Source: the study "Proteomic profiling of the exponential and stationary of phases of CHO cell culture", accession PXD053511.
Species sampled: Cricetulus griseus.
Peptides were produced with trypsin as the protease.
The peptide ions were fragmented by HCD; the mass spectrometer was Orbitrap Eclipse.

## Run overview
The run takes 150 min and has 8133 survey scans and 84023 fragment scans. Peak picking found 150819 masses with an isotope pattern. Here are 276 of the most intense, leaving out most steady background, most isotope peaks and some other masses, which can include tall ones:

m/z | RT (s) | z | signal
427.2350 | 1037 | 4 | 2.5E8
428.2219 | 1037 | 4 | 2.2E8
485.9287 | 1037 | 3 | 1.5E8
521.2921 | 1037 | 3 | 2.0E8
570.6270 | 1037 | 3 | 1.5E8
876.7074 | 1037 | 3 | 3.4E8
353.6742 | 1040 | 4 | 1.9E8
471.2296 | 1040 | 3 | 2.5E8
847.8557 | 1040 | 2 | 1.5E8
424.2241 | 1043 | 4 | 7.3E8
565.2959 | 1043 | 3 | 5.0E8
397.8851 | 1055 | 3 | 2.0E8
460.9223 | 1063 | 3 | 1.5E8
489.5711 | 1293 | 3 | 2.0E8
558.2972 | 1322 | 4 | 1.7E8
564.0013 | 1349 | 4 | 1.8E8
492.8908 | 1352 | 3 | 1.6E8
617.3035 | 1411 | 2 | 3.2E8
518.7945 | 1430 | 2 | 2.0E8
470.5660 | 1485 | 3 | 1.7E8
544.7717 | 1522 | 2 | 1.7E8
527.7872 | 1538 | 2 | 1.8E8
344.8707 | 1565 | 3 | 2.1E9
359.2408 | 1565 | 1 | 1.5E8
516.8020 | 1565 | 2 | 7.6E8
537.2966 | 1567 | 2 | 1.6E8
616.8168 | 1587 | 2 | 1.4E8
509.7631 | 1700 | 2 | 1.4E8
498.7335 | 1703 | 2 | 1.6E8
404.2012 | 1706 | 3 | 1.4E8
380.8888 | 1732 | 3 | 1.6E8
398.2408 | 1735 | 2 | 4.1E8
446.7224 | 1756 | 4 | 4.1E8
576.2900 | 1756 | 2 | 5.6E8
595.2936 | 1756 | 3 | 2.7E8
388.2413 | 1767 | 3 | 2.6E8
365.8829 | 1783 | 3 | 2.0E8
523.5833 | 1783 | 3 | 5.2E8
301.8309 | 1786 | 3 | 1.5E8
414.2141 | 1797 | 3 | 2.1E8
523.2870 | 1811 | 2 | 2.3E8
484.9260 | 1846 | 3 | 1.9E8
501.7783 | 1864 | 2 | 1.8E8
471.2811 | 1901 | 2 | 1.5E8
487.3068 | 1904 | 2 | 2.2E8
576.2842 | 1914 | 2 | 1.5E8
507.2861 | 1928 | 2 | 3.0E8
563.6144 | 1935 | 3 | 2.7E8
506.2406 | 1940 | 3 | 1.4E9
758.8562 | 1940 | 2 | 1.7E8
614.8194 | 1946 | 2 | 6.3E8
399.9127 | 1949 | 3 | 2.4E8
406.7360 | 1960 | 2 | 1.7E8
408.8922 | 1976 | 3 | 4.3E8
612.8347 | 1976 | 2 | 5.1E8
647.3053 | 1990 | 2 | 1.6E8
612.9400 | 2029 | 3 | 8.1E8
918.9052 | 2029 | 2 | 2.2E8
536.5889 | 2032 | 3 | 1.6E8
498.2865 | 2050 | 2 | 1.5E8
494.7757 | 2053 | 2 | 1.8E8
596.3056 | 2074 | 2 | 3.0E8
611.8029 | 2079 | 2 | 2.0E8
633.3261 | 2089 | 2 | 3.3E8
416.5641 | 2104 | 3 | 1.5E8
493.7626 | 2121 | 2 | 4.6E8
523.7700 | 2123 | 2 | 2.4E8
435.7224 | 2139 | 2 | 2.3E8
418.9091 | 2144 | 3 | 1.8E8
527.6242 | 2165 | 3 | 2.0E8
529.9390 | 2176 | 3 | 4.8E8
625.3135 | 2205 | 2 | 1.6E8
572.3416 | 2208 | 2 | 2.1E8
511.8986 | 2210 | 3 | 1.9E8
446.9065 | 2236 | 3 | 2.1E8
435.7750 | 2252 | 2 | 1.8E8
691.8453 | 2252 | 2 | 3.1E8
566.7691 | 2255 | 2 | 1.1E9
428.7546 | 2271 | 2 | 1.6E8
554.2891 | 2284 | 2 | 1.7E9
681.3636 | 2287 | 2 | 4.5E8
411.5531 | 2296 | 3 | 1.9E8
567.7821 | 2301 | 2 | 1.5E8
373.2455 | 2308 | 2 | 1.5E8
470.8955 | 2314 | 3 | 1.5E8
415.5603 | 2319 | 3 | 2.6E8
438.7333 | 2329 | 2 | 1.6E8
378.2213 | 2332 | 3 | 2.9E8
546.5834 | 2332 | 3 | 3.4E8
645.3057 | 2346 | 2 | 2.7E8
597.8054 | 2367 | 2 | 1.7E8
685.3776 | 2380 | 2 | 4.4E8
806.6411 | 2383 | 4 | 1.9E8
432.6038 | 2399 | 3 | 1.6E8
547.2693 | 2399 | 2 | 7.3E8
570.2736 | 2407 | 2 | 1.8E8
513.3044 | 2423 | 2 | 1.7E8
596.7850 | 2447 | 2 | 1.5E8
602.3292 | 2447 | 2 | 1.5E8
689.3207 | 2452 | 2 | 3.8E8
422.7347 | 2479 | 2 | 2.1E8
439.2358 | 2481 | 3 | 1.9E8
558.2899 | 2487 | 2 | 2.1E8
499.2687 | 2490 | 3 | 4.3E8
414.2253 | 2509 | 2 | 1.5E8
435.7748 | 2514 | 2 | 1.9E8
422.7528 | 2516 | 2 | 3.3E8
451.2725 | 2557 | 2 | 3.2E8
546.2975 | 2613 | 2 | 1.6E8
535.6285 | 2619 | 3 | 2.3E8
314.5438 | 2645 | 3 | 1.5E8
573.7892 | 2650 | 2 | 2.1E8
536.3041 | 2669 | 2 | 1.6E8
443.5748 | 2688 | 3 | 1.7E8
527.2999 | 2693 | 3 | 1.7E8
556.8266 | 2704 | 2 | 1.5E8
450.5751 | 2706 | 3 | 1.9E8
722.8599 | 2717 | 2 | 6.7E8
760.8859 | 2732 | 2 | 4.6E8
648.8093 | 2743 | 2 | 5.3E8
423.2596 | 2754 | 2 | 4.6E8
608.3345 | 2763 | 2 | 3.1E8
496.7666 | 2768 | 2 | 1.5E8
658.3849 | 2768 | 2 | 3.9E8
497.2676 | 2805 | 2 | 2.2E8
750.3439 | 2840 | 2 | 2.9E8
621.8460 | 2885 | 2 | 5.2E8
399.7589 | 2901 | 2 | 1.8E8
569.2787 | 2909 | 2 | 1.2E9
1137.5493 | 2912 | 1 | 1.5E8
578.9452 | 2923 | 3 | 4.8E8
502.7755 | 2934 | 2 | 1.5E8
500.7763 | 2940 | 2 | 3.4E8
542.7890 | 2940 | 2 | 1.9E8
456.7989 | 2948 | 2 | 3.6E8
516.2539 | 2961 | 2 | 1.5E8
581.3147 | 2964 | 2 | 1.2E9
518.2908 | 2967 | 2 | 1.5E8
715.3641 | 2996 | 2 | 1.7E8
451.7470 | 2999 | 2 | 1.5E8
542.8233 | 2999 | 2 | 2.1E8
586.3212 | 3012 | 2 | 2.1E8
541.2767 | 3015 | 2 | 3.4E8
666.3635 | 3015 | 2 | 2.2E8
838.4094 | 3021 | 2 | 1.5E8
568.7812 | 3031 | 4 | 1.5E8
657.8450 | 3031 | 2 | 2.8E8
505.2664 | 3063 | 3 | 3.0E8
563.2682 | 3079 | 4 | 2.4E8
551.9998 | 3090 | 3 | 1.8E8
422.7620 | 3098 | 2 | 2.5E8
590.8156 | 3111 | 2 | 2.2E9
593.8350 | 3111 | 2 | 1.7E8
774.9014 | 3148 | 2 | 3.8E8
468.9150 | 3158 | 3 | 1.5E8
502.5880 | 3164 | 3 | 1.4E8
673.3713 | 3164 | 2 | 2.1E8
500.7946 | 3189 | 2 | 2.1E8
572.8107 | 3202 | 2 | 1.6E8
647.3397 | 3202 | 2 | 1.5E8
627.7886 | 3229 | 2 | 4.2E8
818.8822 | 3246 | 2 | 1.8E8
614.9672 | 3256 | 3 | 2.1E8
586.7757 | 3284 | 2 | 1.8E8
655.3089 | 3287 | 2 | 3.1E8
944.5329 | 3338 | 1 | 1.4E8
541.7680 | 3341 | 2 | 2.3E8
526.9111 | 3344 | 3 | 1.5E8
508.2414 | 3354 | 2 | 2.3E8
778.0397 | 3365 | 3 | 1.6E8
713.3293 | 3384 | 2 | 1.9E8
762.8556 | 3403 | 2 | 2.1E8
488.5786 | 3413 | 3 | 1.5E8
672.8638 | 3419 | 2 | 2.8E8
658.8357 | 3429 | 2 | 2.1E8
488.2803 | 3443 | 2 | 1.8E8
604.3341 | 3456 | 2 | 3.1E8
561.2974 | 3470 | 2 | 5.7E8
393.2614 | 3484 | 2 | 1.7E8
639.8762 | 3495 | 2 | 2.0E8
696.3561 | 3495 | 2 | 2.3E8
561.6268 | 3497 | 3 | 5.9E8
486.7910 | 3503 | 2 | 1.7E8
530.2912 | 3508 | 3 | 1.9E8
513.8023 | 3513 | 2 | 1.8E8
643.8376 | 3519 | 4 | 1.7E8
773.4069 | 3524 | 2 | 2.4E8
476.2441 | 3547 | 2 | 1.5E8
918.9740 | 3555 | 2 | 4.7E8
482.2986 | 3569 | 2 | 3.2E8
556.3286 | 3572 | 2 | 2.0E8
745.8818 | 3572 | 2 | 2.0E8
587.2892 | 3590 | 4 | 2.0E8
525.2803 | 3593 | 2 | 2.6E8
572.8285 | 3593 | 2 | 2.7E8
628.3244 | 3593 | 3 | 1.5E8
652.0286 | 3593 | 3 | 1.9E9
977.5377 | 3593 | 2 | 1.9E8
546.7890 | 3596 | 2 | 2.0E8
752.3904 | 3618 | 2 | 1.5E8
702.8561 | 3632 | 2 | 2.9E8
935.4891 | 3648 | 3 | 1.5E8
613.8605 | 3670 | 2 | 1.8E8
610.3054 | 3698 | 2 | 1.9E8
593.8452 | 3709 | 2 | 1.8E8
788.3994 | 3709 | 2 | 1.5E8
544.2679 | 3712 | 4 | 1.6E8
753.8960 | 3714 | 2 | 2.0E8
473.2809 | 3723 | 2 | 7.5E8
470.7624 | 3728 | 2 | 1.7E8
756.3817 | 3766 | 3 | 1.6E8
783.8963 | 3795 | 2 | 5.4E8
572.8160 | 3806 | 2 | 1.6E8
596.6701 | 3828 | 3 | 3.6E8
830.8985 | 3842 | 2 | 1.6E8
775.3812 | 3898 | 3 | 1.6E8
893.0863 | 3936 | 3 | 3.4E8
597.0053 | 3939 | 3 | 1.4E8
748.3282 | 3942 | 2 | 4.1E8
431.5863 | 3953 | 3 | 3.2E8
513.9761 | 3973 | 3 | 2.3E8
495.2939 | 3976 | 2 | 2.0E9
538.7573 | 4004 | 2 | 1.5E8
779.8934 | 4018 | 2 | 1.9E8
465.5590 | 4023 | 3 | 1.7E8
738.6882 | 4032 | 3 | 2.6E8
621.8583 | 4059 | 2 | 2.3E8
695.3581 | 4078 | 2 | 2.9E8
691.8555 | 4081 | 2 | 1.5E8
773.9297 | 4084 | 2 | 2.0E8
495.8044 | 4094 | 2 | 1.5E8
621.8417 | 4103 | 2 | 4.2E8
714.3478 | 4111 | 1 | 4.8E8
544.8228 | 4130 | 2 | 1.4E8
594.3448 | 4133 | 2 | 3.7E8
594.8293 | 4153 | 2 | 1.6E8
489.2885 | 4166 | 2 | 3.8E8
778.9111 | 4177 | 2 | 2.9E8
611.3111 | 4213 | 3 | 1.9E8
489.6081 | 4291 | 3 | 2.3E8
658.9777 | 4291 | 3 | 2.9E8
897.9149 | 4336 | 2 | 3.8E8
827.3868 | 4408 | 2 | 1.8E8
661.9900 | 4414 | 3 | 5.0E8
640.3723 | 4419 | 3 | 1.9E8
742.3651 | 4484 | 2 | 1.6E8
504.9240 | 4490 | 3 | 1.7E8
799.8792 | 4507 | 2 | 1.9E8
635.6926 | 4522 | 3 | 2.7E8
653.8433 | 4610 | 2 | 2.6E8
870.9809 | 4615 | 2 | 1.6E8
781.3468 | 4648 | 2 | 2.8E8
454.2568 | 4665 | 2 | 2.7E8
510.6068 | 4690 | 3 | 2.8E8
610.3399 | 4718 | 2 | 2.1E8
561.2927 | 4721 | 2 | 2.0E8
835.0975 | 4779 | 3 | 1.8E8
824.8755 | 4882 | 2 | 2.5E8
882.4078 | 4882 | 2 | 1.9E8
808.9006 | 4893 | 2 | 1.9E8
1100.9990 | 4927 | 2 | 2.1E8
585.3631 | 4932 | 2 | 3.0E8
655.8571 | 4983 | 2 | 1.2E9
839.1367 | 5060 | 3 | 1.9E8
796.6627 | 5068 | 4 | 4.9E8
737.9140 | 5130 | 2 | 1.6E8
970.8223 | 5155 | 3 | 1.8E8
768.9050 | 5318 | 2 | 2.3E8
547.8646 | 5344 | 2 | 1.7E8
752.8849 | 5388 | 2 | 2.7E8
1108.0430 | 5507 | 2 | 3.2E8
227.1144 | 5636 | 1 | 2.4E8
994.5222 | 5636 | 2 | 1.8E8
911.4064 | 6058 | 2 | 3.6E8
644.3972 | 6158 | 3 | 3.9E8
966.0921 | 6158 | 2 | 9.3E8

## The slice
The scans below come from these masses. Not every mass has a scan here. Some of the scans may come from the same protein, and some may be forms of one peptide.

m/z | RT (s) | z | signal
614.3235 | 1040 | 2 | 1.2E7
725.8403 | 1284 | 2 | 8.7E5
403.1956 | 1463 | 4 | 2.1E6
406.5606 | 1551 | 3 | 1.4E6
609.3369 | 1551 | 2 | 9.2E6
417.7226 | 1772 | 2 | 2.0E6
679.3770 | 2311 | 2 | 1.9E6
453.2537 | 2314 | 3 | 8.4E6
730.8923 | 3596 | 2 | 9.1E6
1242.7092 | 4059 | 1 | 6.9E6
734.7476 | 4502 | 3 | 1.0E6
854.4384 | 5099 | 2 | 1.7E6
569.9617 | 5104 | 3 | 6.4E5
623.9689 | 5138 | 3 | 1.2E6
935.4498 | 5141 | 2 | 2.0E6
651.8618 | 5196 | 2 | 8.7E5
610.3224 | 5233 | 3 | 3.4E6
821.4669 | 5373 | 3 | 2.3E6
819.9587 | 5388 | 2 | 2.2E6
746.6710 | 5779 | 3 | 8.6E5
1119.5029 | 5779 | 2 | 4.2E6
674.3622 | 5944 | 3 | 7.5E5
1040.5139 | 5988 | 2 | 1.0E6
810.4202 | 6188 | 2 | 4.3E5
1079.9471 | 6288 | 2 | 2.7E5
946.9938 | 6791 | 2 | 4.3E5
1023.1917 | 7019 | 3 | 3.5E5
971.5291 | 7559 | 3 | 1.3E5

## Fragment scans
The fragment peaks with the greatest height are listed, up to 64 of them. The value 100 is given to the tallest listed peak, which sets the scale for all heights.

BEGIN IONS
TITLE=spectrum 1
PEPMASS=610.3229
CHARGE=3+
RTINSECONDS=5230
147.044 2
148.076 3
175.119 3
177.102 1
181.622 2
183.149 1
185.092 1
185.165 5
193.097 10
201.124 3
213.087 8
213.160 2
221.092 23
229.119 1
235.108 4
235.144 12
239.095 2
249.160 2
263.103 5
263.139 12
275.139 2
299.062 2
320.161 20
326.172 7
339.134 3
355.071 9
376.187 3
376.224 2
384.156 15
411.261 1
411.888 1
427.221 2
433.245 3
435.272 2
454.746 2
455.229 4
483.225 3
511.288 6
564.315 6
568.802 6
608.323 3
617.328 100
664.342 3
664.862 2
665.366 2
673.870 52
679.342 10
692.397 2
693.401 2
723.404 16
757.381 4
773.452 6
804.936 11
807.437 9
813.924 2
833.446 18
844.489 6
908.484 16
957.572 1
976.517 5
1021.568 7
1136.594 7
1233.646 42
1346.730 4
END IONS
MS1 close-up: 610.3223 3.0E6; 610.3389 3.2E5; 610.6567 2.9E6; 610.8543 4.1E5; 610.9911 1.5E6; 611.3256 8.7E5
Ion assignments:
- y1+, 175.119
- PD-CO internal, 185.092
- VL-CO internal, 185.165
- a2+, 193.097
- DI-CO internal, 201.124
- PD internal, 213.087
- VL internal, 213.160
- b2+, 221.092
- DI internal, 229.119
- YV-CO internal, 235.144
- YV internal, 263.139
- GYV internal, 320.161
- LPD internal, 326.172
- YVL internal, 376.224
- b3+, 384.156
- PDIT internal, 427.221
- GYVL internal, 433.245
- y3+, 435.272
- y7++, 454.746
- a4+, 455.229
- b4+, 483.225
- y8++, 511.288
- y4+, 564.315
- y9++, 568.802
- y10-H2O++, 608.323
- y10++, 617.328
- y11-H2O++, 664.862
- y11-H2O++ iso1, 665.366
- y11++, 673.870
- y5+, 679.342
- y12++, 723.404
- y13++, 804.936
- y6+, 807.437
- y14++, 833.446
- y7+, 908.484
- y8+, 1021.568
- y9+, 1136.594
- y10+, 1233.646
- y11+, 1346.730
Candidates: {"YGYVLPDITKDELFR": "almost certain"}

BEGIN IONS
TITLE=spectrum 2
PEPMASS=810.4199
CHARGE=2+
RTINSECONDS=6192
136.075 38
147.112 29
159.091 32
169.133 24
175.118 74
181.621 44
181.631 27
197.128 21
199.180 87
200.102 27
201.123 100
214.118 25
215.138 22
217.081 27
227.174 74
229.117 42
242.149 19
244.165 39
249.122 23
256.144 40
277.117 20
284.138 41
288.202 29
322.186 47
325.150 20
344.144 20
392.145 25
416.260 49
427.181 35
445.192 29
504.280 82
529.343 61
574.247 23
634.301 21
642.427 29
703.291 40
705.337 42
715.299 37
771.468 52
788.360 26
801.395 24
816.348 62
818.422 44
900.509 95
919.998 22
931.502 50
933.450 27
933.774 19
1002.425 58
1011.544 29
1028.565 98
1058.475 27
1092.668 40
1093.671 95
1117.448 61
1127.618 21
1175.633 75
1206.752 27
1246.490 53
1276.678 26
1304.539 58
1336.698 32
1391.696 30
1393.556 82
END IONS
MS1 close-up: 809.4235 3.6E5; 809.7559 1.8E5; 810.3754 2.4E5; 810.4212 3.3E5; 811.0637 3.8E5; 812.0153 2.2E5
Ion assignments:
- y1+, 175.118
- a2+, 201.123
- b2+, 229.117
- y2+, 288.202
- b3+, 344.144
- y3+, 416.260
- b4-H2O+, 427.181
- b4+, 445.192
- y4+, 529.343
- b5-H2O+, 574.247
- y5+, 642.427
- b6-NH3+, 703.291
- y6+, 771.468
- y7+, 900.509
- y8-NH3+, 1011.544
- y8+, 1028.565
- y9+, 1175.633
- y10+, 1276.678
- y11+, 1391.696
Candidates: {"DIDTFQEEILQLR": "almost certain"}
Probably co-isolated: LLFEDWTYDDFR (2+), giving b2+ 227.174, y2+ 322.186, y5+ 715.299, y6+ 816.348, y7+ 1002.425, y8+ 1117.448, y9+ 1246.490, y10+ 1393.556

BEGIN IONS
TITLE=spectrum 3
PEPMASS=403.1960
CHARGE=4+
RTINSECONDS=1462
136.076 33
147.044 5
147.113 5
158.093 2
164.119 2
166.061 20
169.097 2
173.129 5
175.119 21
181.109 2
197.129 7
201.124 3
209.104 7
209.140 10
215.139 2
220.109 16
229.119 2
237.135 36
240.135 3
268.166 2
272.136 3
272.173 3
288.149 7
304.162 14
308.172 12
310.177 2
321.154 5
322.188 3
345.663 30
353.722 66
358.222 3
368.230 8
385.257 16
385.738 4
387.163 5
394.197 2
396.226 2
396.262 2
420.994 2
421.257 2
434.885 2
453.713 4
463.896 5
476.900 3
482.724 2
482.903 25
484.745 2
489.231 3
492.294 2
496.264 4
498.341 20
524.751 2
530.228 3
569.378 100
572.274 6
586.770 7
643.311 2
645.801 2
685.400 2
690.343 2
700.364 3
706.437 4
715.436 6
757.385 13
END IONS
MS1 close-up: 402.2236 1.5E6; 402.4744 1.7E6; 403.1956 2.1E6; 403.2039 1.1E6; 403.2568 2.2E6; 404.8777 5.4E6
Ion assignments: no assignments
Candidates: not identified
A peptide near this m/z would explain some peaks: VHAIPLR (2+), giving y1+ 175.119, b2+ 237.135, b3+ 308.172, y3+ 385.257, b4+ 421.257, y4+ 498.341, y5+ 569.378, y6+ 706.437

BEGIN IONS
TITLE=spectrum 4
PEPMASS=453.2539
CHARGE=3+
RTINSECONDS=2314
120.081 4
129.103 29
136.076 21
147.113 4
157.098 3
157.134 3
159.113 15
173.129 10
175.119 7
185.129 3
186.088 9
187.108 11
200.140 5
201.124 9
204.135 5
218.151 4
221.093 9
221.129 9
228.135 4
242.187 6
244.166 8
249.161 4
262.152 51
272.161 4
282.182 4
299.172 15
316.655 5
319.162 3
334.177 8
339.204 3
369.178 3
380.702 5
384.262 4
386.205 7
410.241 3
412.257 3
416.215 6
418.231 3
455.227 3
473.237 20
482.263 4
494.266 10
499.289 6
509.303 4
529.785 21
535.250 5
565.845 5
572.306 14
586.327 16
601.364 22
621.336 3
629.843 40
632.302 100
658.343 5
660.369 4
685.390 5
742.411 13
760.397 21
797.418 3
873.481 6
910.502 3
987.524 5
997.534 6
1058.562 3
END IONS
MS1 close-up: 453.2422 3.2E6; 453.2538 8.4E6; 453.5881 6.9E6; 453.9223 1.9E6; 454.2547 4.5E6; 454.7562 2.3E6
Ion assignments:
- LA-CO internal, 157.134
- a2+, 159.113
- SL-CO internal, 173.129
- y1+, 175.119
- LA internal, 185.129
- AN internal, 186.088
- b2+, 187.108
- NL-CO internal, 200.140
- SL internal, 201.124
- NL internal, 228.135
- LK internal, 242.187
- y2+, 262.152
- SLA internal, 272.161
- b3-H2O+, 282.182
- LAN internal, 299.172
- y6++, 316.655
- y7++, 380.702
- SLAN internal, 386.205
- b8++, 412.257
- y9++, 494.266
- y10++, 529.785
- y5+, 535.250
- y11++, 586.327
- y12-NH3++, 621.336
- y12++, 629.843
- y6+, 632.302
- y7+, 760.397
- y8+, 873.481
- y9+, 987.524
- y10+, 1058.562
Candidates: {"VSLANLKPSADSR": "almost certain"}

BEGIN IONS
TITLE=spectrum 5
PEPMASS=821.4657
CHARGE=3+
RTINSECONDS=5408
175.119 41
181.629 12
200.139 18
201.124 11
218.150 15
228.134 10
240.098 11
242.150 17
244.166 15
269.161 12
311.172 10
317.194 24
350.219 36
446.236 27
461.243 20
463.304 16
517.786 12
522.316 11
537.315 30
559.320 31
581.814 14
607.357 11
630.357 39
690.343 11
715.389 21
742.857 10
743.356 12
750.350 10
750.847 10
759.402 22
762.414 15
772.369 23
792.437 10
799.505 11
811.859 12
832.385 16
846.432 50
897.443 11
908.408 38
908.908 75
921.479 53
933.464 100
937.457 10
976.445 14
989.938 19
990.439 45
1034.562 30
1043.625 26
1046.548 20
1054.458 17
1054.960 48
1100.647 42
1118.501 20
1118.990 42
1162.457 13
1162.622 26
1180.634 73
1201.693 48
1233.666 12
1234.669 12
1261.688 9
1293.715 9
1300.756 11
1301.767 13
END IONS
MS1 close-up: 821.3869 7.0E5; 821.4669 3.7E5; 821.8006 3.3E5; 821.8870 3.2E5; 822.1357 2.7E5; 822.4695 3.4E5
Ion assignments:
- y2-NH3+, 201.124
- y2+, 218.150
- IVH internal, 350.219
- b9++, 461.243
- b10++, 517.786
- y9++, 522.316
- b11++, 581.814
- b6+, 607.357
- b8+, 792.437
- y7+, 799.505
- b9+, 921.479
- b10+, 1034.562
- y9+, 1043.625
- y10+, 1100.647
- b11+, 1162.622
- y11+, 1201.693
- b12+, 1261.688
- y12+, 1300.756
- y12+ iso1, 1301.767
Candidates: {"AIVHSVGQELQVTGPFNLQLIAK": "highly likely"}
Probably co-isolated: AKVDEFPLC(cam)GHMVSDEYEQLSSEALEAAR (4+), giving y1+ 175.119, b2+ 200.139, y3+ 317.194, y4+ 446.236, y5+ 559.320, y6+ 630.357, b6+ 690.343, y7+ 759.402, y8+ 846.432, y9+ 933.464, y10+ 1046.548

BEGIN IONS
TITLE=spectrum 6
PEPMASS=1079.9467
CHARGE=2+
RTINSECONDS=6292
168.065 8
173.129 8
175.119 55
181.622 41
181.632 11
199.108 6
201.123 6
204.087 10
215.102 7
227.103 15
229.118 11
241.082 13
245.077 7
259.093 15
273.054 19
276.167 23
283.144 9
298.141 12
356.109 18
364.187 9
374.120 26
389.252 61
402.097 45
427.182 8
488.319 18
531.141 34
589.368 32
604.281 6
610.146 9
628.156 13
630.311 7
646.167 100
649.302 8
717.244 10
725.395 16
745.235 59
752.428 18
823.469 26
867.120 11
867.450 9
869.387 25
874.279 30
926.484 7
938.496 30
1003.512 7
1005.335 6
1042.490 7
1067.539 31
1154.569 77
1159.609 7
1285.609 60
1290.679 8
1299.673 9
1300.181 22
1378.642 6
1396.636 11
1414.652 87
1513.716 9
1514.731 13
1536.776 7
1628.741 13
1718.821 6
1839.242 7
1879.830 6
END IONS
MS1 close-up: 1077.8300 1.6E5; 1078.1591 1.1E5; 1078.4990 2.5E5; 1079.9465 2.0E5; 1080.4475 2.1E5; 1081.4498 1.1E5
Ion assignments:
- TV-CO internal, 173.129
- y1+, 175.119
- TV internal, 201.123
- DV internal, 215.102
- VE internal, 229.118
- EE-H2O internal, 241.082
- ED internal, 245.077
- EE internal, 259.093
- b2+, 273.054
- y2+, 276.167
- EED-H2O internal, 356.109
- YTV internal, 364.187
- EED internal, 374.120
- y3+, 389.252
- b3+, 402.097
- y4+, 488.319
- b4+, 531.141
- y5+, 589.368
- b5-H2O+, 628.156
- b5+, 646.167
- a6+, 717.244
- b6+, 745.235
- y6+, 752.428
- y7+, 823.469
- b7+, 874.279
- y8+, 938.496
- y9+, 1067.539
- y10+, 1154.569
- y11+, 1285.609
- y12-H2O+, 1396.636
- y12+, 1414.652
- y13+, 1513.716
- y13+ iso1, 1514.731
- y14+, 1628.741
Candidates: {"C(pyrocam)EEEDVEMSEDAYTVLTR": "more likely than not"}

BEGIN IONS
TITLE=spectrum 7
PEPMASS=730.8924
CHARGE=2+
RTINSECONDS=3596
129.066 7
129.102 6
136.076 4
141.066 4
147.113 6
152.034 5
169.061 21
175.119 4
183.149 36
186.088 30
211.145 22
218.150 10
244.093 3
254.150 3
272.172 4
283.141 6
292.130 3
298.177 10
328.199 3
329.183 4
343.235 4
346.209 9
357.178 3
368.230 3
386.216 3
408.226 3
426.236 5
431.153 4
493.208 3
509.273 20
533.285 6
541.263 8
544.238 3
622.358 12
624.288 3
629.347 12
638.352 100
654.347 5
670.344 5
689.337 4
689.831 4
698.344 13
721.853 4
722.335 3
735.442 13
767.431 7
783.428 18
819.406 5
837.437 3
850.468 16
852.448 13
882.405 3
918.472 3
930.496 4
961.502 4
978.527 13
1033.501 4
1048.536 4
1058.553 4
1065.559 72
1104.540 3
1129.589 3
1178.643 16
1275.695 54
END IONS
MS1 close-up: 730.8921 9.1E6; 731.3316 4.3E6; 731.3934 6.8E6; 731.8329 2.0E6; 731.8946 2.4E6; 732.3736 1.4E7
Ion assignments:
- y1-H2O+, 129.102
- immonium Y, 136.076
- y1+, 147.113
- b2-NH3+, 169.061
- PL-CO internal, 183.149
- b2+, 186.088
- PL internal, 211.145
- y2+, 218.150
- b3+, 283.141
- YQ internal, 292.130
- PLS internal, 298.177
- y3-H2O+, 328.199
- y3-NH3+, 329.183
- y3+, 346.209
- QPLS internal, 426.236
- y4+, 509.273
- y9++, 533.285
- PLSQD internal, 541.263
- y5+, 622.358
- y11-H2O++, 629.347
- y11++, 638.352
- PLSQDL internal, 654.347
- y6+, 735.442
- y7+, 850.468
- y8-NH3+, 961.502
- y8+, 978.527
- y9-NH3+, 1048.536
- y9+, 1065.559
- y10+, 1178.643
- y11+, 1275.695
Candidates: {"GQPLSQDLLYQAK": "almost certain"}
Probably co-isolated: QDLADVVQVC(cam)EGK (2+), giving b2+ 244.093, b3+ 357.178, y4+ 493.208, y7+ 819.406, y8+ 918.472, y9+ 1033.501, y10+ 1104.540

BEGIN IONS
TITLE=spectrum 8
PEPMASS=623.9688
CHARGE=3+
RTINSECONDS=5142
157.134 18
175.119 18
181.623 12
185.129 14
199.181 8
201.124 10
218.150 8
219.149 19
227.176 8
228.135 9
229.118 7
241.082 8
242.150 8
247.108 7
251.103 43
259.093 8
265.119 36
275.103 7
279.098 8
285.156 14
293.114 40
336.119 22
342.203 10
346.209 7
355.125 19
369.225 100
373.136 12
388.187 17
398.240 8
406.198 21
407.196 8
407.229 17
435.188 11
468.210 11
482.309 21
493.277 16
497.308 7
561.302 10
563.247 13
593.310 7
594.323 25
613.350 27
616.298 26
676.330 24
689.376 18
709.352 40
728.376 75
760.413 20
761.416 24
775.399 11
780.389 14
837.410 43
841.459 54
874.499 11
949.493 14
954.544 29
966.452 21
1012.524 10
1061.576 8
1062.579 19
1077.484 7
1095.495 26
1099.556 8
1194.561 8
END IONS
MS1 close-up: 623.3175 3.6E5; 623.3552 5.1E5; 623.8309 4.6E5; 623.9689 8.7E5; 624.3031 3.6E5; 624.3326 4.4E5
Ion assignments:
- y2-NH3+, 201.124
- y2+, 218.150
- a2+, 251.103
- b2+, 279.098
- GVQ internal, 285.156
- b3+, 336.119
- LVE internal, 342.203
- y3+, 346.209
- EGAD internal, 373.136
- GVQL internal, 398.240
- a4+, 407.196
- b4+, 435.188
- y4+, 493.277
- b5+, 563.247
- y5+, 594.323
- b6+, 676.330
- y6+, 709.352
- b7+, 775.399
- y7+, 780.389
- y8+, 837.410
- y9+, 966.452
- y10-H2O+, 1077.484
- y10+, 1095.495
- y11+, 1194.561
Candidates: {"DYGVQLVEEGADTFQAK": "almost certain"}
Probably co-isolated: EYLLDMIPPR (2+), giving y1+ 175.119, b2+ 293.114, y3+ 369.225, b3+ 406.198, y4+ 482.309, y5+ 613.350, y6+ 728.376, y7+ 841.459, y8+ 954.544

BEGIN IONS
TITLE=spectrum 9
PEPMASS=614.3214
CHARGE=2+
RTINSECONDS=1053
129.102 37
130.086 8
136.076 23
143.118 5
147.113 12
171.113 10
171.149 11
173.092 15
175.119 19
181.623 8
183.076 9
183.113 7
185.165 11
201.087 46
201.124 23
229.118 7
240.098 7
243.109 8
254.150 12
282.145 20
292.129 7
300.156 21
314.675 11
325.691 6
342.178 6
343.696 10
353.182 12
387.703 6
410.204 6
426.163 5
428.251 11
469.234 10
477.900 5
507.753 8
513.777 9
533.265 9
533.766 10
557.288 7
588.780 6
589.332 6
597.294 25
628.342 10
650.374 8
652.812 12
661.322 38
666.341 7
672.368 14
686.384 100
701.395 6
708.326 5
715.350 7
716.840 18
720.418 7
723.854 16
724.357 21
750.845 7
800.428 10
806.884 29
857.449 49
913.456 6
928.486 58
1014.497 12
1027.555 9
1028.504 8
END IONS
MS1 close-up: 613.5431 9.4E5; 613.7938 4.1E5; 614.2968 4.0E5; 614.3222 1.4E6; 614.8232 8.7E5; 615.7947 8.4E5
Ion assignments:
- y1-H2O+, 129.102
- y1-NH3+, 130.086
- AV-CO internal, 143.118
- y1+, 147.113
- AV internal, 171.113
- a2+, 173.092
- b2-H2O+, 183.076
- TV-H2O internal, 183.113
- b2+, 201.087
- TV internal, 201.124
- AGN internal, 243.109
- b3-H2O+, 282.145
- b3+, 300.156
- VAGN internal, 342.178
- y7++, 343.696
- b4-H2O+, 353.182
- b5-H2O+, 410.204
- y6+, 589.332
- y7+, 686.384
- y8+, 800.428
- y9+, 857.449
- y10+, 928.486
- y11+, 1027.555
Candidates: {"EAVAGNPGGQTVK": "almost certain"}

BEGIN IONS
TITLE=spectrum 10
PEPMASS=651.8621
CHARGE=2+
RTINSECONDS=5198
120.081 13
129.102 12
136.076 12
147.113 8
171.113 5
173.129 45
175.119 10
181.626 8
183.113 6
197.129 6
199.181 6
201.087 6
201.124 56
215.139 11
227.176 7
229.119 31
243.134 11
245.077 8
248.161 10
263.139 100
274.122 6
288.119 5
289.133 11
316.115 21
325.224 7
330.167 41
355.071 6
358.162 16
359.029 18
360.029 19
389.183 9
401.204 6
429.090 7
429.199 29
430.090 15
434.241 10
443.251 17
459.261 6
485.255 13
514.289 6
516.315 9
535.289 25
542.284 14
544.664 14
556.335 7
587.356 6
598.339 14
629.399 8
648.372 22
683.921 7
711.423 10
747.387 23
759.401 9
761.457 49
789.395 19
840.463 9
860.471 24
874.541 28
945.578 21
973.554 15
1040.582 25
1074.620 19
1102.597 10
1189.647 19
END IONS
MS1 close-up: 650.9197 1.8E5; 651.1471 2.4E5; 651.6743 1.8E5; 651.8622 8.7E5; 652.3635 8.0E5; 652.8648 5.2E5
Ion assignments:
- immonium F, 120.081
- a2+, 173.129
- b2-H2O+, 183.113
- b2+, 201.124
- y2+, 263.139
- KPV internal, 325.224
- b3+, 330.167
- b4+, 443.251
- y4+, 459.261
- C(cam)KPV internal, 485.255
- b5+, 556.335
- y5+, 587.356
- y6+, 747.387
- y7+, 860.471
- y8+, 973.554
- b9+, 1040.582
- y9+, 1102.597
Candidates: {"SLEILC(cam)KPVPF": "almost certain"}

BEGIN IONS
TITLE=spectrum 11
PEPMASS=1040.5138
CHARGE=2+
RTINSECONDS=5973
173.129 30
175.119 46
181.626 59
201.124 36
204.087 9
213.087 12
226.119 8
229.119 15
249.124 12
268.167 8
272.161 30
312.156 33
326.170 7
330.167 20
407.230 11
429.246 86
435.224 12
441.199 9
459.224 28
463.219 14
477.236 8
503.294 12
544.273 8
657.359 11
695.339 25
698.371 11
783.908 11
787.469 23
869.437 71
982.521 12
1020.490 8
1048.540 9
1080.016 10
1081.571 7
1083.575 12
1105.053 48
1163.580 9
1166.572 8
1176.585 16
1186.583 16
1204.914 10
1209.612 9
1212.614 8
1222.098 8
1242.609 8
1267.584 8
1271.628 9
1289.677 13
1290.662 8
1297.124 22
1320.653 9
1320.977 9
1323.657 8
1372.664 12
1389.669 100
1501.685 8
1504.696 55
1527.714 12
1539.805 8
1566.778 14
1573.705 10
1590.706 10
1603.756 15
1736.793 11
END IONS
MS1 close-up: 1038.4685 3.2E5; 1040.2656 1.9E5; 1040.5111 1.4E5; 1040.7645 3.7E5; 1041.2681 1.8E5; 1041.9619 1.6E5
Ion assignments:
- y1+, 175.119
- a2+, 201.124
- b2+, 229.119
- b3-H2O+, 312.156
- b3+, 330.167
- VDPE internal, 441.199
- b4-H2O+, 459.224
- TFVD internal, 463.219
- b4+, 477.236
- y12++, 695.339
- y7+, 787.469
- y9+, 1048.540
- y10+, 1163.580
- y12+, 1389.669
- y13+, 1504.696
- b14+, 1590.706
- y14+, 1603.756
Candidates: {"DLTFVDPEDC(cam)TPLSTITR": "highly likely"}

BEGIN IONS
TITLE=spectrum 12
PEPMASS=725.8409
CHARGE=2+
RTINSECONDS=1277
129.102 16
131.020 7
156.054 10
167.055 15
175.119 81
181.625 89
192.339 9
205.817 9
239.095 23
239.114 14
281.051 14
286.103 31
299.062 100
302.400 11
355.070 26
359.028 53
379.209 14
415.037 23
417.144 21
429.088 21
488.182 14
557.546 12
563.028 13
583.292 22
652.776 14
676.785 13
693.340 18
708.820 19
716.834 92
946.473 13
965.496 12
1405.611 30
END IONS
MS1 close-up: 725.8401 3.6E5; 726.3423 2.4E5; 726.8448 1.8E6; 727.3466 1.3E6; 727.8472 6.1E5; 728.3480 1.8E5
Ion assignments: no assignments
Candidates: no peptide assigned

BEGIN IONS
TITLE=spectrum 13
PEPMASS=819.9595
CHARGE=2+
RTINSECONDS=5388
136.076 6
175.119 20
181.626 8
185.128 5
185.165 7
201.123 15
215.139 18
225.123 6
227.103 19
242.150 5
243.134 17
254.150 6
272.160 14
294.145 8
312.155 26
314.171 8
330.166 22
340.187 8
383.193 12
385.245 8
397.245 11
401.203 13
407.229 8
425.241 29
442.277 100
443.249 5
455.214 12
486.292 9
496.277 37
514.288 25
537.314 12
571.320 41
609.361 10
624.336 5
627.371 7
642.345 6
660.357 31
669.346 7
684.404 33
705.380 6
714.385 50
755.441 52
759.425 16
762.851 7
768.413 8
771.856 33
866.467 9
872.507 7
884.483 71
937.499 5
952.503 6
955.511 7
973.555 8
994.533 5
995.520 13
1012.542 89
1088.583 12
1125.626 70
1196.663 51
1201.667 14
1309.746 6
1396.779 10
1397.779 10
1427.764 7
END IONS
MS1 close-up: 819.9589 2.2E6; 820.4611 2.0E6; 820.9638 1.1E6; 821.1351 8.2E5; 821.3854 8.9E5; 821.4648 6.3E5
Ion assignments:
- y1+, 175.119
- LA internal, 185.128
- LS internal, 201.123
- a2+, 215.139
- b2-H2O+, 225.123
- EP internal, 227.103
- LQ internal, 242.150
- b2+, 243.134
- SLA-H2O internal, 254.150
- SLA internal, 272.160
- b3-H2O+, 312.155
- EAL internal, 314.171
- b3+, 330.166
- LEP internal, 340.187
- LSLA internal, 385.245
- b4-H2O+, 425.241
- y4+, 442.277
- b4+, 443.249
- a5+, 486.292
- b5-H2O+, 496.277
- b5+, 514.288
- y5+, 571.320
- b6-H2O+, 609.361
- b6+, 627.371
- y6+, 684.404
- b8-H2O+, 866.467
- b9-H2O+, 937.499
- b9+, 955.511
- y9-H2O+, 994.533
- y9-NH3+, 995.520
- y9+, 1012.542
- y10+, 1125.626
- y11+, 1196.663
- y12+, 1309.746
- y13+, 1396.779
- y13+ iso1, 1397.779
Candidates: {"ELSLALQEALEPAVR": "almost certain"}
Probably co-isolated: LVPELDTIVPLESSK (2+), giving y6+ 660.357, y7+ 759.425, b7+ 768.413, y8+ 872.507, y9+ 973.555, y10+ 1088.583, y11+ 1201.667, y13+ 1427.764

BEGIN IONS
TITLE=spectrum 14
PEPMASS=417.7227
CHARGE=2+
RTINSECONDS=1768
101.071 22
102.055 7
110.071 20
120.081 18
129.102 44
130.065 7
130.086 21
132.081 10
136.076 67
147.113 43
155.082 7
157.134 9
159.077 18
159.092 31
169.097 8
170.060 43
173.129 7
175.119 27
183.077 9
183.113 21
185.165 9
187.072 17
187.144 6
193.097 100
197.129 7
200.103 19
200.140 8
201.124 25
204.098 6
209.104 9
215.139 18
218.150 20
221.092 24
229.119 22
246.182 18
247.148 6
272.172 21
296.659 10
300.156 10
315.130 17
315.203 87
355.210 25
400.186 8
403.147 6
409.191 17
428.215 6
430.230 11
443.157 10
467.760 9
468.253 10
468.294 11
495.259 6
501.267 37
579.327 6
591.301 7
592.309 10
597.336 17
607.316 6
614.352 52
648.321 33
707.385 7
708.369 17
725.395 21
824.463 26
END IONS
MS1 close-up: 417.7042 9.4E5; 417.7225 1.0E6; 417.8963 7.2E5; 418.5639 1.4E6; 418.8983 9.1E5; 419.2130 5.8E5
Ion assignments:
- y1-H2O+, 129.102
- y1-NH3+, 130.086
- immonium Y, 136.076
- y1+, 147.113
- a2+, 193.097
- y2-H2O+, 200.140
- y2-NH3+, 201.124
- y2+, 218.150
- b2+, 221.092
- y3+, 315.203
- y4+, 430.230
- y5+, 501.267
- y6+, 614.352
Candidates: {"GYLADPAK": "almost certain"}
Probably co-isolated: LDAQVQELHAK (3+), giving b2+ 229.119, b3+ 300.156, y3+ 355.210, b4+ 428.215, y4+ 468.294, y5+ 597.336, y6+ 725.395, y7+ 824.463

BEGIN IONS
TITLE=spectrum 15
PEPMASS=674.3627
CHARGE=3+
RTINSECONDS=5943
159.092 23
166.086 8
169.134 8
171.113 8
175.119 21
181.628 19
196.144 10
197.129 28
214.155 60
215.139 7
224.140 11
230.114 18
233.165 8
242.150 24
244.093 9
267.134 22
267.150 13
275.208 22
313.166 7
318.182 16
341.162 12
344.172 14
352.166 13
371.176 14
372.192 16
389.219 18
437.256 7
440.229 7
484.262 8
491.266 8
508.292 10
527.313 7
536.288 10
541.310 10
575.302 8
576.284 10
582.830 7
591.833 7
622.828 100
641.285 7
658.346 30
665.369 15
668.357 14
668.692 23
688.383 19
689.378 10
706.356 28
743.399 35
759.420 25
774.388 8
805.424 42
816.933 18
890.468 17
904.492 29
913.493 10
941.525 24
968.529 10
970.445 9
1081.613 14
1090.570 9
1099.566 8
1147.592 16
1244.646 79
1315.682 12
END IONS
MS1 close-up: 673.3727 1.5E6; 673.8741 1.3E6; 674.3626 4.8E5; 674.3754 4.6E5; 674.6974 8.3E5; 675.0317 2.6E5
Ion assignments:
- immonium W, 159.092
- GL internal, 171.113
- a2+, 214.155
- b2-H2O+, 224.140
- b2+, 242.150
- y2+, 275.208
- FGL internal, 318.182
- PGW internal, 341.162
- FFG internal, 352.166
- b3-NH3+, 372.192
- b3+, 389.219
- PGWV internal, 440.229
- a4+, 508.292
- b4+, 536.288
- b5-H2O+, 575.302
- b5-NH3+, 576.284
- y11++, 622.828
- y12++, 658.346
- parent-H2O+++, 668.357
- parent-NH3+++, 668.692
- b6-H2O+, 688.383
- y6+, 706.356
- y14++, 743.399
- b7-H2O+, 759.420
- y7+, 805.424
- y15++, 816.933
- y16++, 890.468
- y8+, 904.492
- b9-H2O+, 913.493
- y9+, 1090.570
- b10-H2O+, 1099.566
- y10+, 1147.592
- y11+, 1244.646
- y12+, 1315.682
Candidates: {"QIFFGLAPGWVVNMADKK": "almost certain"}

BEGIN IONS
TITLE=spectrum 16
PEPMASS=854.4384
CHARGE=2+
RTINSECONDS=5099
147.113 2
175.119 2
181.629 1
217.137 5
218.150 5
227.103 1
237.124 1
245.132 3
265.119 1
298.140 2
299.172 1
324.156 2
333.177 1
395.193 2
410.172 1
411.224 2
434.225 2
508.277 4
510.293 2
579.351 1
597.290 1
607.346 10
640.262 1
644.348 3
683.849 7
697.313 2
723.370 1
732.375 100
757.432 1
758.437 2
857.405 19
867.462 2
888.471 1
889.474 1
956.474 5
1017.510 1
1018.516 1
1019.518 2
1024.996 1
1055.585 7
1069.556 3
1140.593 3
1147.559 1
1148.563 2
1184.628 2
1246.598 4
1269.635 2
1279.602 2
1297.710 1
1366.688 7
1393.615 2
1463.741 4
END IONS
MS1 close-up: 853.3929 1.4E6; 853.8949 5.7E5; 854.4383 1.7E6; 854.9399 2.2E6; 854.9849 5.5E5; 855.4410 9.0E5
Ion assignments:
- y1+, 147.113
- a2+, 217.137
- y2+, 218.150
- PE internal, 227.103
- YT-CO internal, 237.124
- b2+, 245.132
- YT internal, 265.119
- PEA internal, 298.140
- PPE internal, 324.156
- y3+, 333.177
- PPEA internal, 395.193
- PEAL internal, 411.224
- y4+, 434.225
- PPEAL internal, 508.277
- PEALV internal, 510.293
- y5+, 597.290
- PPEALV internal, 607.346
- PYYTD internal, 640.262
- y12++, 683.849
- y13-H2O++, 723.370
- y13++, 732.375
- y7+, 857.405
- y8+, 956.474
- y9+, 1069.556
- y10+, 1140.593
- y11+, 1269.635
- y12+, 1366.688
- y13+, 1463.741
Candidates: {"MLPPEALVPYYTDAK": "almost certain"}
Probably co-isolated: LNALLEPGGVLTINER (2+), giving y1+ 175.119, b3+ 299.172, y10+ 1055.585, y11+ 1184.628, y12+ 1297.710

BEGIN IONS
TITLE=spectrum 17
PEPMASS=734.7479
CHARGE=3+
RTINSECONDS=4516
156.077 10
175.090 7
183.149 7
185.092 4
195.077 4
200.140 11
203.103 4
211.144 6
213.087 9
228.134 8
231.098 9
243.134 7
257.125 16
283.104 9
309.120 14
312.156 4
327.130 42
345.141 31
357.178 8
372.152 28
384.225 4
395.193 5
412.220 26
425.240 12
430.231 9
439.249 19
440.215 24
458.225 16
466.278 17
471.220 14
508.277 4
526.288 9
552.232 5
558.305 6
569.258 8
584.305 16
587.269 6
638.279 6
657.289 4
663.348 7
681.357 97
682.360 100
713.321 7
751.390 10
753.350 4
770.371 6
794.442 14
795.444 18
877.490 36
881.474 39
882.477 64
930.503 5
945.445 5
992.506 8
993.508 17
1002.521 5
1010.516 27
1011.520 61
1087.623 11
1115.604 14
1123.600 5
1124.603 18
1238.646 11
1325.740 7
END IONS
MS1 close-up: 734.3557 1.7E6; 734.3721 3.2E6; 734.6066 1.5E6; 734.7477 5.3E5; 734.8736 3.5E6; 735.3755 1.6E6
Ion assignments:
- y9++, 439.249
- y4+, 466.278
- b10++, 558.305
- b6+, 751.390
- y9+, 877.490
- b9+, 1002.521
- y11+, 1087.623
- b10+, 1115.604
- b12+, 1325.740
Candidates: {"LVQHLC(cam)PPGLPIPGSGLPPPR": "highly likely"}

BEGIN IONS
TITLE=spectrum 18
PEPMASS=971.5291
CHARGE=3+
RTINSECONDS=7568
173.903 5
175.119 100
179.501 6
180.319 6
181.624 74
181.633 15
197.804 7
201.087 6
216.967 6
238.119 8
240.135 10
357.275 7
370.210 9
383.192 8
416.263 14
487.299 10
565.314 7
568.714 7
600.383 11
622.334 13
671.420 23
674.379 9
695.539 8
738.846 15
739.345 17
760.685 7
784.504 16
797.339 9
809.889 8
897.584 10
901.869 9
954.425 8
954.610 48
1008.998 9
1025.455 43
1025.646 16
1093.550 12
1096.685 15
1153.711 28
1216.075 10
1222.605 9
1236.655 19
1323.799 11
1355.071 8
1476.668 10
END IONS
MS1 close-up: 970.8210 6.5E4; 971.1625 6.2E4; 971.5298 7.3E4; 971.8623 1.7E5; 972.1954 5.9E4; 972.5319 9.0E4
Ion assignments:
- y1+, 175.119
- AE internal, 201.087
- b4+, 383.192
- y4+, 416.263
- y5+, 487.299
- PPWAL internal, 565.314
- y6+, 600.383
- PPWALG internal, 622.334
- y7+, 671.420
- y8+, 784.504
- y9+, 897.584
- b11+, 954.425
- y10+, 954.610
- b12+, 1025.455
- y11+, 1025.646
- y12+, 1096.685
- y13+, 1153.711
- y15+, 1323.799
- b16+, 1476.668
Candidates: {"VEPGGGAAEEGAPPWALGLGAAGLLALAAVAR": "almost certain"}

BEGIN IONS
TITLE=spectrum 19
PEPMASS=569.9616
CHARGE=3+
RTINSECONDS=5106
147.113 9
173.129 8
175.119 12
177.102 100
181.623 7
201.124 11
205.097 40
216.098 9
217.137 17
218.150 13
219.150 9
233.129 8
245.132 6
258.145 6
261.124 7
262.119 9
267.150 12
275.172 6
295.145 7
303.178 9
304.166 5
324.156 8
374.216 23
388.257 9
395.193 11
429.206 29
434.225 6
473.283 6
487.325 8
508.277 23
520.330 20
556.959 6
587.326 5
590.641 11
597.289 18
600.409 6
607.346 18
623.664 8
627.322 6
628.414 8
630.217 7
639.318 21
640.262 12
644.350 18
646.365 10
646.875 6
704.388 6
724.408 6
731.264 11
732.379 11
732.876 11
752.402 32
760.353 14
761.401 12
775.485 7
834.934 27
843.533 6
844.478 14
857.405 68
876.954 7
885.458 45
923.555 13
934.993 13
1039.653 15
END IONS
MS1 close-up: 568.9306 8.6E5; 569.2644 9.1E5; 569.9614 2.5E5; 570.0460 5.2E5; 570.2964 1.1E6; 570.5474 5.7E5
Same neutral mass as scan 16, in a different charge state and at about the same time. Shared peaks include scan 16's b2+, y1+, y2+, y4+, y5+, y7+ and y13++.
Ion assignments:
- y1+, 147.113
- y2-NH3+, 201.124
- a2+, 217.137
- y2+, 218.150
- b2+, 245.132
- PPE internal, 324.156
- PPEA internal, 395.193
- y7++, 429.206
- y4+, 434.225
- PPEAL internal, 508.277
- y5+, 597.289
- PPEALV internal, 607.346
- b6+, 639.318
- PYYTD internal, 640.262
- a7+, 724.408
- y13++, 732.379
- y13++ iso1, 732.876
- b7+, 752.402
- y6+, 760.353
- y7+, 857.405
Candidates: {"MLPPEALVPYYTDAK": "almost certain"}
Probably co-isolated: YTYMEEMLGNVAGAR (3+), giving y1+ 175.119, y3+ 303.178, y4+ 374.216, y5+ 473.283, y6+ 587.326, y7+ 644.350

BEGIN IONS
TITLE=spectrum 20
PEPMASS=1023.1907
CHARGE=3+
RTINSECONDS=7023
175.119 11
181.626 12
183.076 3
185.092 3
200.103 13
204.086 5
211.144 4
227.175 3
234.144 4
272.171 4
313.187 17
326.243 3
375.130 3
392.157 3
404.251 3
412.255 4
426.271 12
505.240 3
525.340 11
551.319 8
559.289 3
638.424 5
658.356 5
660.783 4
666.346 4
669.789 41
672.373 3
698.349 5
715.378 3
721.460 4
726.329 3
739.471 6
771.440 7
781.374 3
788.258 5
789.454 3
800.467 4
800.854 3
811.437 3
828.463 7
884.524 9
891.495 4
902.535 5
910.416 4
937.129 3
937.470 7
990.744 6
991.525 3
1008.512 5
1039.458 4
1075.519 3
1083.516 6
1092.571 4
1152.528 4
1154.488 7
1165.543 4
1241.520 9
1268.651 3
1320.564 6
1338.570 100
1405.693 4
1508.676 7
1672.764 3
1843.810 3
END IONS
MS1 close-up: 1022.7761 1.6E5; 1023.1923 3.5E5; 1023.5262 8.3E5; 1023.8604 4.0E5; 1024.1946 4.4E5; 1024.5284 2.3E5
Ion assignments:
- b2-NH3+, 183.076
- PS internal, 185.092
- b2+, 200.103
- PL internal, 211.144
- IL internal, 227.175
- y2+, 234.144
- b3+, 313.187
- ILV internal, 326.243
- GNYG internal, 392.157
- y4+, 404.251
- b4+, 426.271
- b5+, 525.340
- y5+, 551.319
- b6+, 638.424
- PLIGNY internal, 658.356
- y12-H2O++, 660.783
- y6+, 666.346
- y12++, 669.789
- b7-H2O+, 721.460
- y13++, 726.329
- b7+, 739.471
- y7+, 781.374
- b8-H2O+, 884.524
- b8+, 902.535
- y8+, 910.416
- y9+, 1039.458
- y20++, 1083.516
- y10+, 1154.488
- y11+, 1241.520
- y12-H2O+, 1320.564
- y12+, 1338.570
- y14+, 1508.676
Candidates: {"AQILVLTYPLIGNYGIPSDEEDDFGLSK": "almost certain"}

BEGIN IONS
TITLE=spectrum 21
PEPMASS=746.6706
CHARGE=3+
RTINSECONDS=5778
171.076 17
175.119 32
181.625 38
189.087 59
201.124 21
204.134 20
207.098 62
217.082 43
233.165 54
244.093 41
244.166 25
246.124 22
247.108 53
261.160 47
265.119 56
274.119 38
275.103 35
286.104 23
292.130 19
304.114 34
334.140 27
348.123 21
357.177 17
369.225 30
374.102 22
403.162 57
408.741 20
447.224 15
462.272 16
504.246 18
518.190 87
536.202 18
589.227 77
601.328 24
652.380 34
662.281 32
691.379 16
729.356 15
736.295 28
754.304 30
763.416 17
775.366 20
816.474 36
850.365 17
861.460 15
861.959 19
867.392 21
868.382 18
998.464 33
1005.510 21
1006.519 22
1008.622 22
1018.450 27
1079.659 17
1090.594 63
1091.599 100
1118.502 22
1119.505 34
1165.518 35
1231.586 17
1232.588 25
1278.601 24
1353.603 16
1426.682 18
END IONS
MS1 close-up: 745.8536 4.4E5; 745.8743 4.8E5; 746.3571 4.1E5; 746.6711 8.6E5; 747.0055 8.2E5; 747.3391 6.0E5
Ion assignments:
- y2-H2O+, 189.087
- y2+, 207.098
- a2+, 265.119
- b2-H2O+, 275.103
- y3-H2O+, 304.114
- DAF internal, 334.140
- TMD internal, 348.123
- NEL internal, 357.177
- b3-H2O+, 403.162
- DAFL internal, 447.224
- LFNE internal, 504.246
- b4-H2O+, 518.190
- b4+, 536.202
- b5-H2O+, 589.227
- b6-H2O+, 736.295
- b6+, 754.304
- b7-NH3+, 850.365
- b7+, 867.392
- y8+, 868.382
- parent++, 1119.505
- b11-NH3+, 1353.603
Candidates: {"EYQDAFLFNELKGETMDTS": "highly likely"}

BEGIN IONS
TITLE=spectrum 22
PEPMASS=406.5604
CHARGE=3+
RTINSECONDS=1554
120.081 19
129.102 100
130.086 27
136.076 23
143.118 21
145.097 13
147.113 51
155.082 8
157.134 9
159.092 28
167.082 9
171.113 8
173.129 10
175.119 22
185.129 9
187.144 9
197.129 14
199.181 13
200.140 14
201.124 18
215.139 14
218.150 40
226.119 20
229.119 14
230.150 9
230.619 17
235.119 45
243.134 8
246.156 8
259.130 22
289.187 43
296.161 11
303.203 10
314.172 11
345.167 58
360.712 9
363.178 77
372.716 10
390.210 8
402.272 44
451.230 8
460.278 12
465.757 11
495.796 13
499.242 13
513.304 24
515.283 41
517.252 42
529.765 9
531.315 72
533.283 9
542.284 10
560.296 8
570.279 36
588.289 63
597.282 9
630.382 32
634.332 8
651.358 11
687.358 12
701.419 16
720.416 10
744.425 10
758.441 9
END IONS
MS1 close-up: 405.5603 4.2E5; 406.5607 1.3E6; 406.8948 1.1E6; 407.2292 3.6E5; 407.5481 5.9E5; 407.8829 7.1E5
Ion assignments:
- y1-H2O+, 129.102
- y1-NH3+, 130.086
- AV-CO internal, 143.118
- y3++, 145.097
- y1+, 147.113
- PG internal, 155.082
- LA-CO internal, 157.134
- AV internal, 171.113
- LA internal, 185.129
- y2-H2O+, 200.140
- y2-NH3+, 201.124
- EL-CO internal, 215.139
- y2+, 218.150
- PQ internal, 226.119
- VE internal, 229.119
- b4++, 230.619
- b2+, 235.119
- EL internal, 243.134
- b5++, 259.130
- y3+, 289.187
- ELA-H2O internal, 296.161
- ELA internal, 314.172
- b3-H2O+, 345.167
- b3+, 363.178
- y4+, 402.272
- PQPGA internal, 451.230
- b5-H2O+, 499.242
- y5-H2O+, 513.304
- b5+, 517.252
- y5+, 531.315
- a6+, 560.296
- b6-H2O+, 570.279
- b6+, 588.289
- y6+, 630.382
- b7+, 687.358
- y7+, 701.419
- y8+, 758.441
Candidates: {"HPQPGAVELAAK": "almost certain"}

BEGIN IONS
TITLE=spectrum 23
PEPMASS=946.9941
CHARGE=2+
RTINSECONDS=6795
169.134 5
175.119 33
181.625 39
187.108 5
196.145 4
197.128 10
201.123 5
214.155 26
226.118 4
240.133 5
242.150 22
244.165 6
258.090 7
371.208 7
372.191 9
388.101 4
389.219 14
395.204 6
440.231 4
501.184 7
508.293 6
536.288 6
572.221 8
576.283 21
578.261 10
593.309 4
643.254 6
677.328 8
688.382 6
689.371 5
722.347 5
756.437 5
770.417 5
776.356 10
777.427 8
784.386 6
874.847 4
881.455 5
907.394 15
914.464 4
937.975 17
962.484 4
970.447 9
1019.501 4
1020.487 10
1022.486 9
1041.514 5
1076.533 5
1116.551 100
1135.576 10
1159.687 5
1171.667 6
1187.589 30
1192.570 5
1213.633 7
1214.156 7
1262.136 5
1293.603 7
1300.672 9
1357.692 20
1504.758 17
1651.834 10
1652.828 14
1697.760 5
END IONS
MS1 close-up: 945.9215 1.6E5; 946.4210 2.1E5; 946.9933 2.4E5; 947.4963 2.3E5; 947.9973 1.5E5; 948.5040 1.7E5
Relative to scan 15, the neutral mass is about 128.09 Da lighter. Recurring here: scan 15's b2+, b3+ and b4+. Moved by the same mass: that scan's y6+ to 578.261 (y5+ here), y7+ to 677.328 (y6+ here), y9+ to 962.484 (y8+ here), y10+ to 1019.501 (y9+ here), y11+ to 1116.551 (y10+ here).
Ion assignments:
- a2+, 214.155
- APG internal, 226.118
- b2+, 242.150
- b3-H2O+, 371.208
- b3-NH3+, 372.191
- b3+, 389.219
- PGWV internal, 440.231
- a4+, 508.293
- b4+, 536.288
- b5-NH3+, 576.283
- y5+, 578.261
- b5+, 593.309
- y6+, 677.328
- b6-H2O+, 688.382
- b6-NH3+, 689.371
- b7+, 777.427
- y8+, 962.484
- y9+, 1019.501
- y10+, 1116.551
- y11+, 1187.589
- y12+, 1300.672
- y13+, 1357.692
- y14+, 1504.758
- y15+, 1651.834
- y15+ iso1, 1652.828
Candidates: {"QIFFGLAPGWVVNMADK": "almost certain"}
Probably co-isolated: VVSTGVQAGIPMPC(cam)FTTALSFYDGYR (3+), giving y1+ 175.119, y3+ 395.204, y7+ 907.394, y8+ 1020.487, y10+ 1192.570, y14+ 1697.760

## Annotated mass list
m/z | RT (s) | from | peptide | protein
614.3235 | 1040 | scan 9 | EAVAGNPGGQTVK | Multifunctional protein CAD (G3GXT2)
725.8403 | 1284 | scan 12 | unlabelled | -
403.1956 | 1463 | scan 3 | unlabelled | -
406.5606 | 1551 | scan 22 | HPQPGAVELAAK | Multifunctional protein CAD (G3GXT2)
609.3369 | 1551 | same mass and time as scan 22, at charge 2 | HPQPGAVELAAK | Multifunctional protein CAD (G3GXT2)
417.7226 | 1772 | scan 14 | GYLADPAK | Mrpl15
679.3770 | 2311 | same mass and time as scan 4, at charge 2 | VSLANLKPSADSR | Mrpl15
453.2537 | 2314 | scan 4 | VSLANLKPSADSR | Mrpl15
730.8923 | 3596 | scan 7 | GQPLSQDLLYQAK | Multifunctional protein CAD (G3GXT2)
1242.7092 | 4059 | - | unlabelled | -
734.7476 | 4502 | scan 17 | LVQHLC(cam)PPGLPIPGSGLPPPR | Multifunctional protein CAD (G3GXT2)
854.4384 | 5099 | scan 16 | MLPPEALVPYYTDAK | Mrpl15
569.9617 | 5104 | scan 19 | MLPPEALVPYYTDAK | Mrpl15
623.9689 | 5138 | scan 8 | DYGVQLVEEGADTFQAK | Mrpl15
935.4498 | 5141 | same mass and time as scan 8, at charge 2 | DYGVQLVEEGADTFQAK | Mrpl15
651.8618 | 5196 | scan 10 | SLEILC(cam)KPVPF | Mrpl15
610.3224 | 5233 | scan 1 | YGYVLPDITKDELFR | Mrpl15
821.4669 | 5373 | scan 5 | AIVHSVGQELQVTGPFNLQLIAK | Multifunctional protein CAD (G3GXT2)
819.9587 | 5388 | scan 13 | ELSLALQEALEPAVR | Exosc6
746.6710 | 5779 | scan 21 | EYQDAFLFNELKGETMDTS | RuvB-like helicase (G3HZY1)
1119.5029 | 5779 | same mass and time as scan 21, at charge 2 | EYQDAFLFNELKGETMDTS | RuvB-like helicase (G3HZY1)
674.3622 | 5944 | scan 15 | QIFFGLAPGWVVNMADKK | Mrpl15
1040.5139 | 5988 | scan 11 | DLTFVDPEDC(cam)TPLSTITR | Metal transporter (A0A8C2MNS4)
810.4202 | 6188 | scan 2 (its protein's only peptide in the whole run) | DIDTFQEEILQLR | Gcc2 (rests on one peptide)
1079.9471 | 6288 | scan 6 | C(pyrocam)EEEDVEMSEDAYTVLTR (uncertain) | RuvB-like helicase (G3HZY1), if the peptide is right
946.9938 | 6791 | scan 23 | QIFFGLAPGWVVNMADK | Mrpl15
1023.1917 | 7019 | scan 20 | AQILVLTYPLIGNYGIPSDEEDDFGLSK | Multifunctional protein CAD (G3GXT2)
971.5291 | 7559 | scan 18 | VEPGGGAAEEGAPPWALGLGAAGLLALAAVAR | Metal transporter (A0A8C2MNS4)

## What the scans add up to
- Scans 1, 4, 8, 10, 14, 15, 16, 19 and 23: 8 peptides of Large ribosomal subunit protein uL15m (Mrpl15, A0A3L7I9A7). These scans cover residues 23-35, 136-152, 184-194, 205-219, 222-229, 241-255 and 265-282 of its 297 residues.
- Scans 5, 7, 9, 17, 20 and 22: 6 peptides of Multifunctional protein CAD (I79_002575, G3GXT2). These scans cover residues 47-74, 359-371, 374-394, 855-867, 1184-1206 and 2025-2036 of its 2225 residues.
- Scans 11 and 18: 2 peptides of Metal transporter (A0A8C2MNS4). These scans cover residues 128-159 and 374-391 of its 739 residues.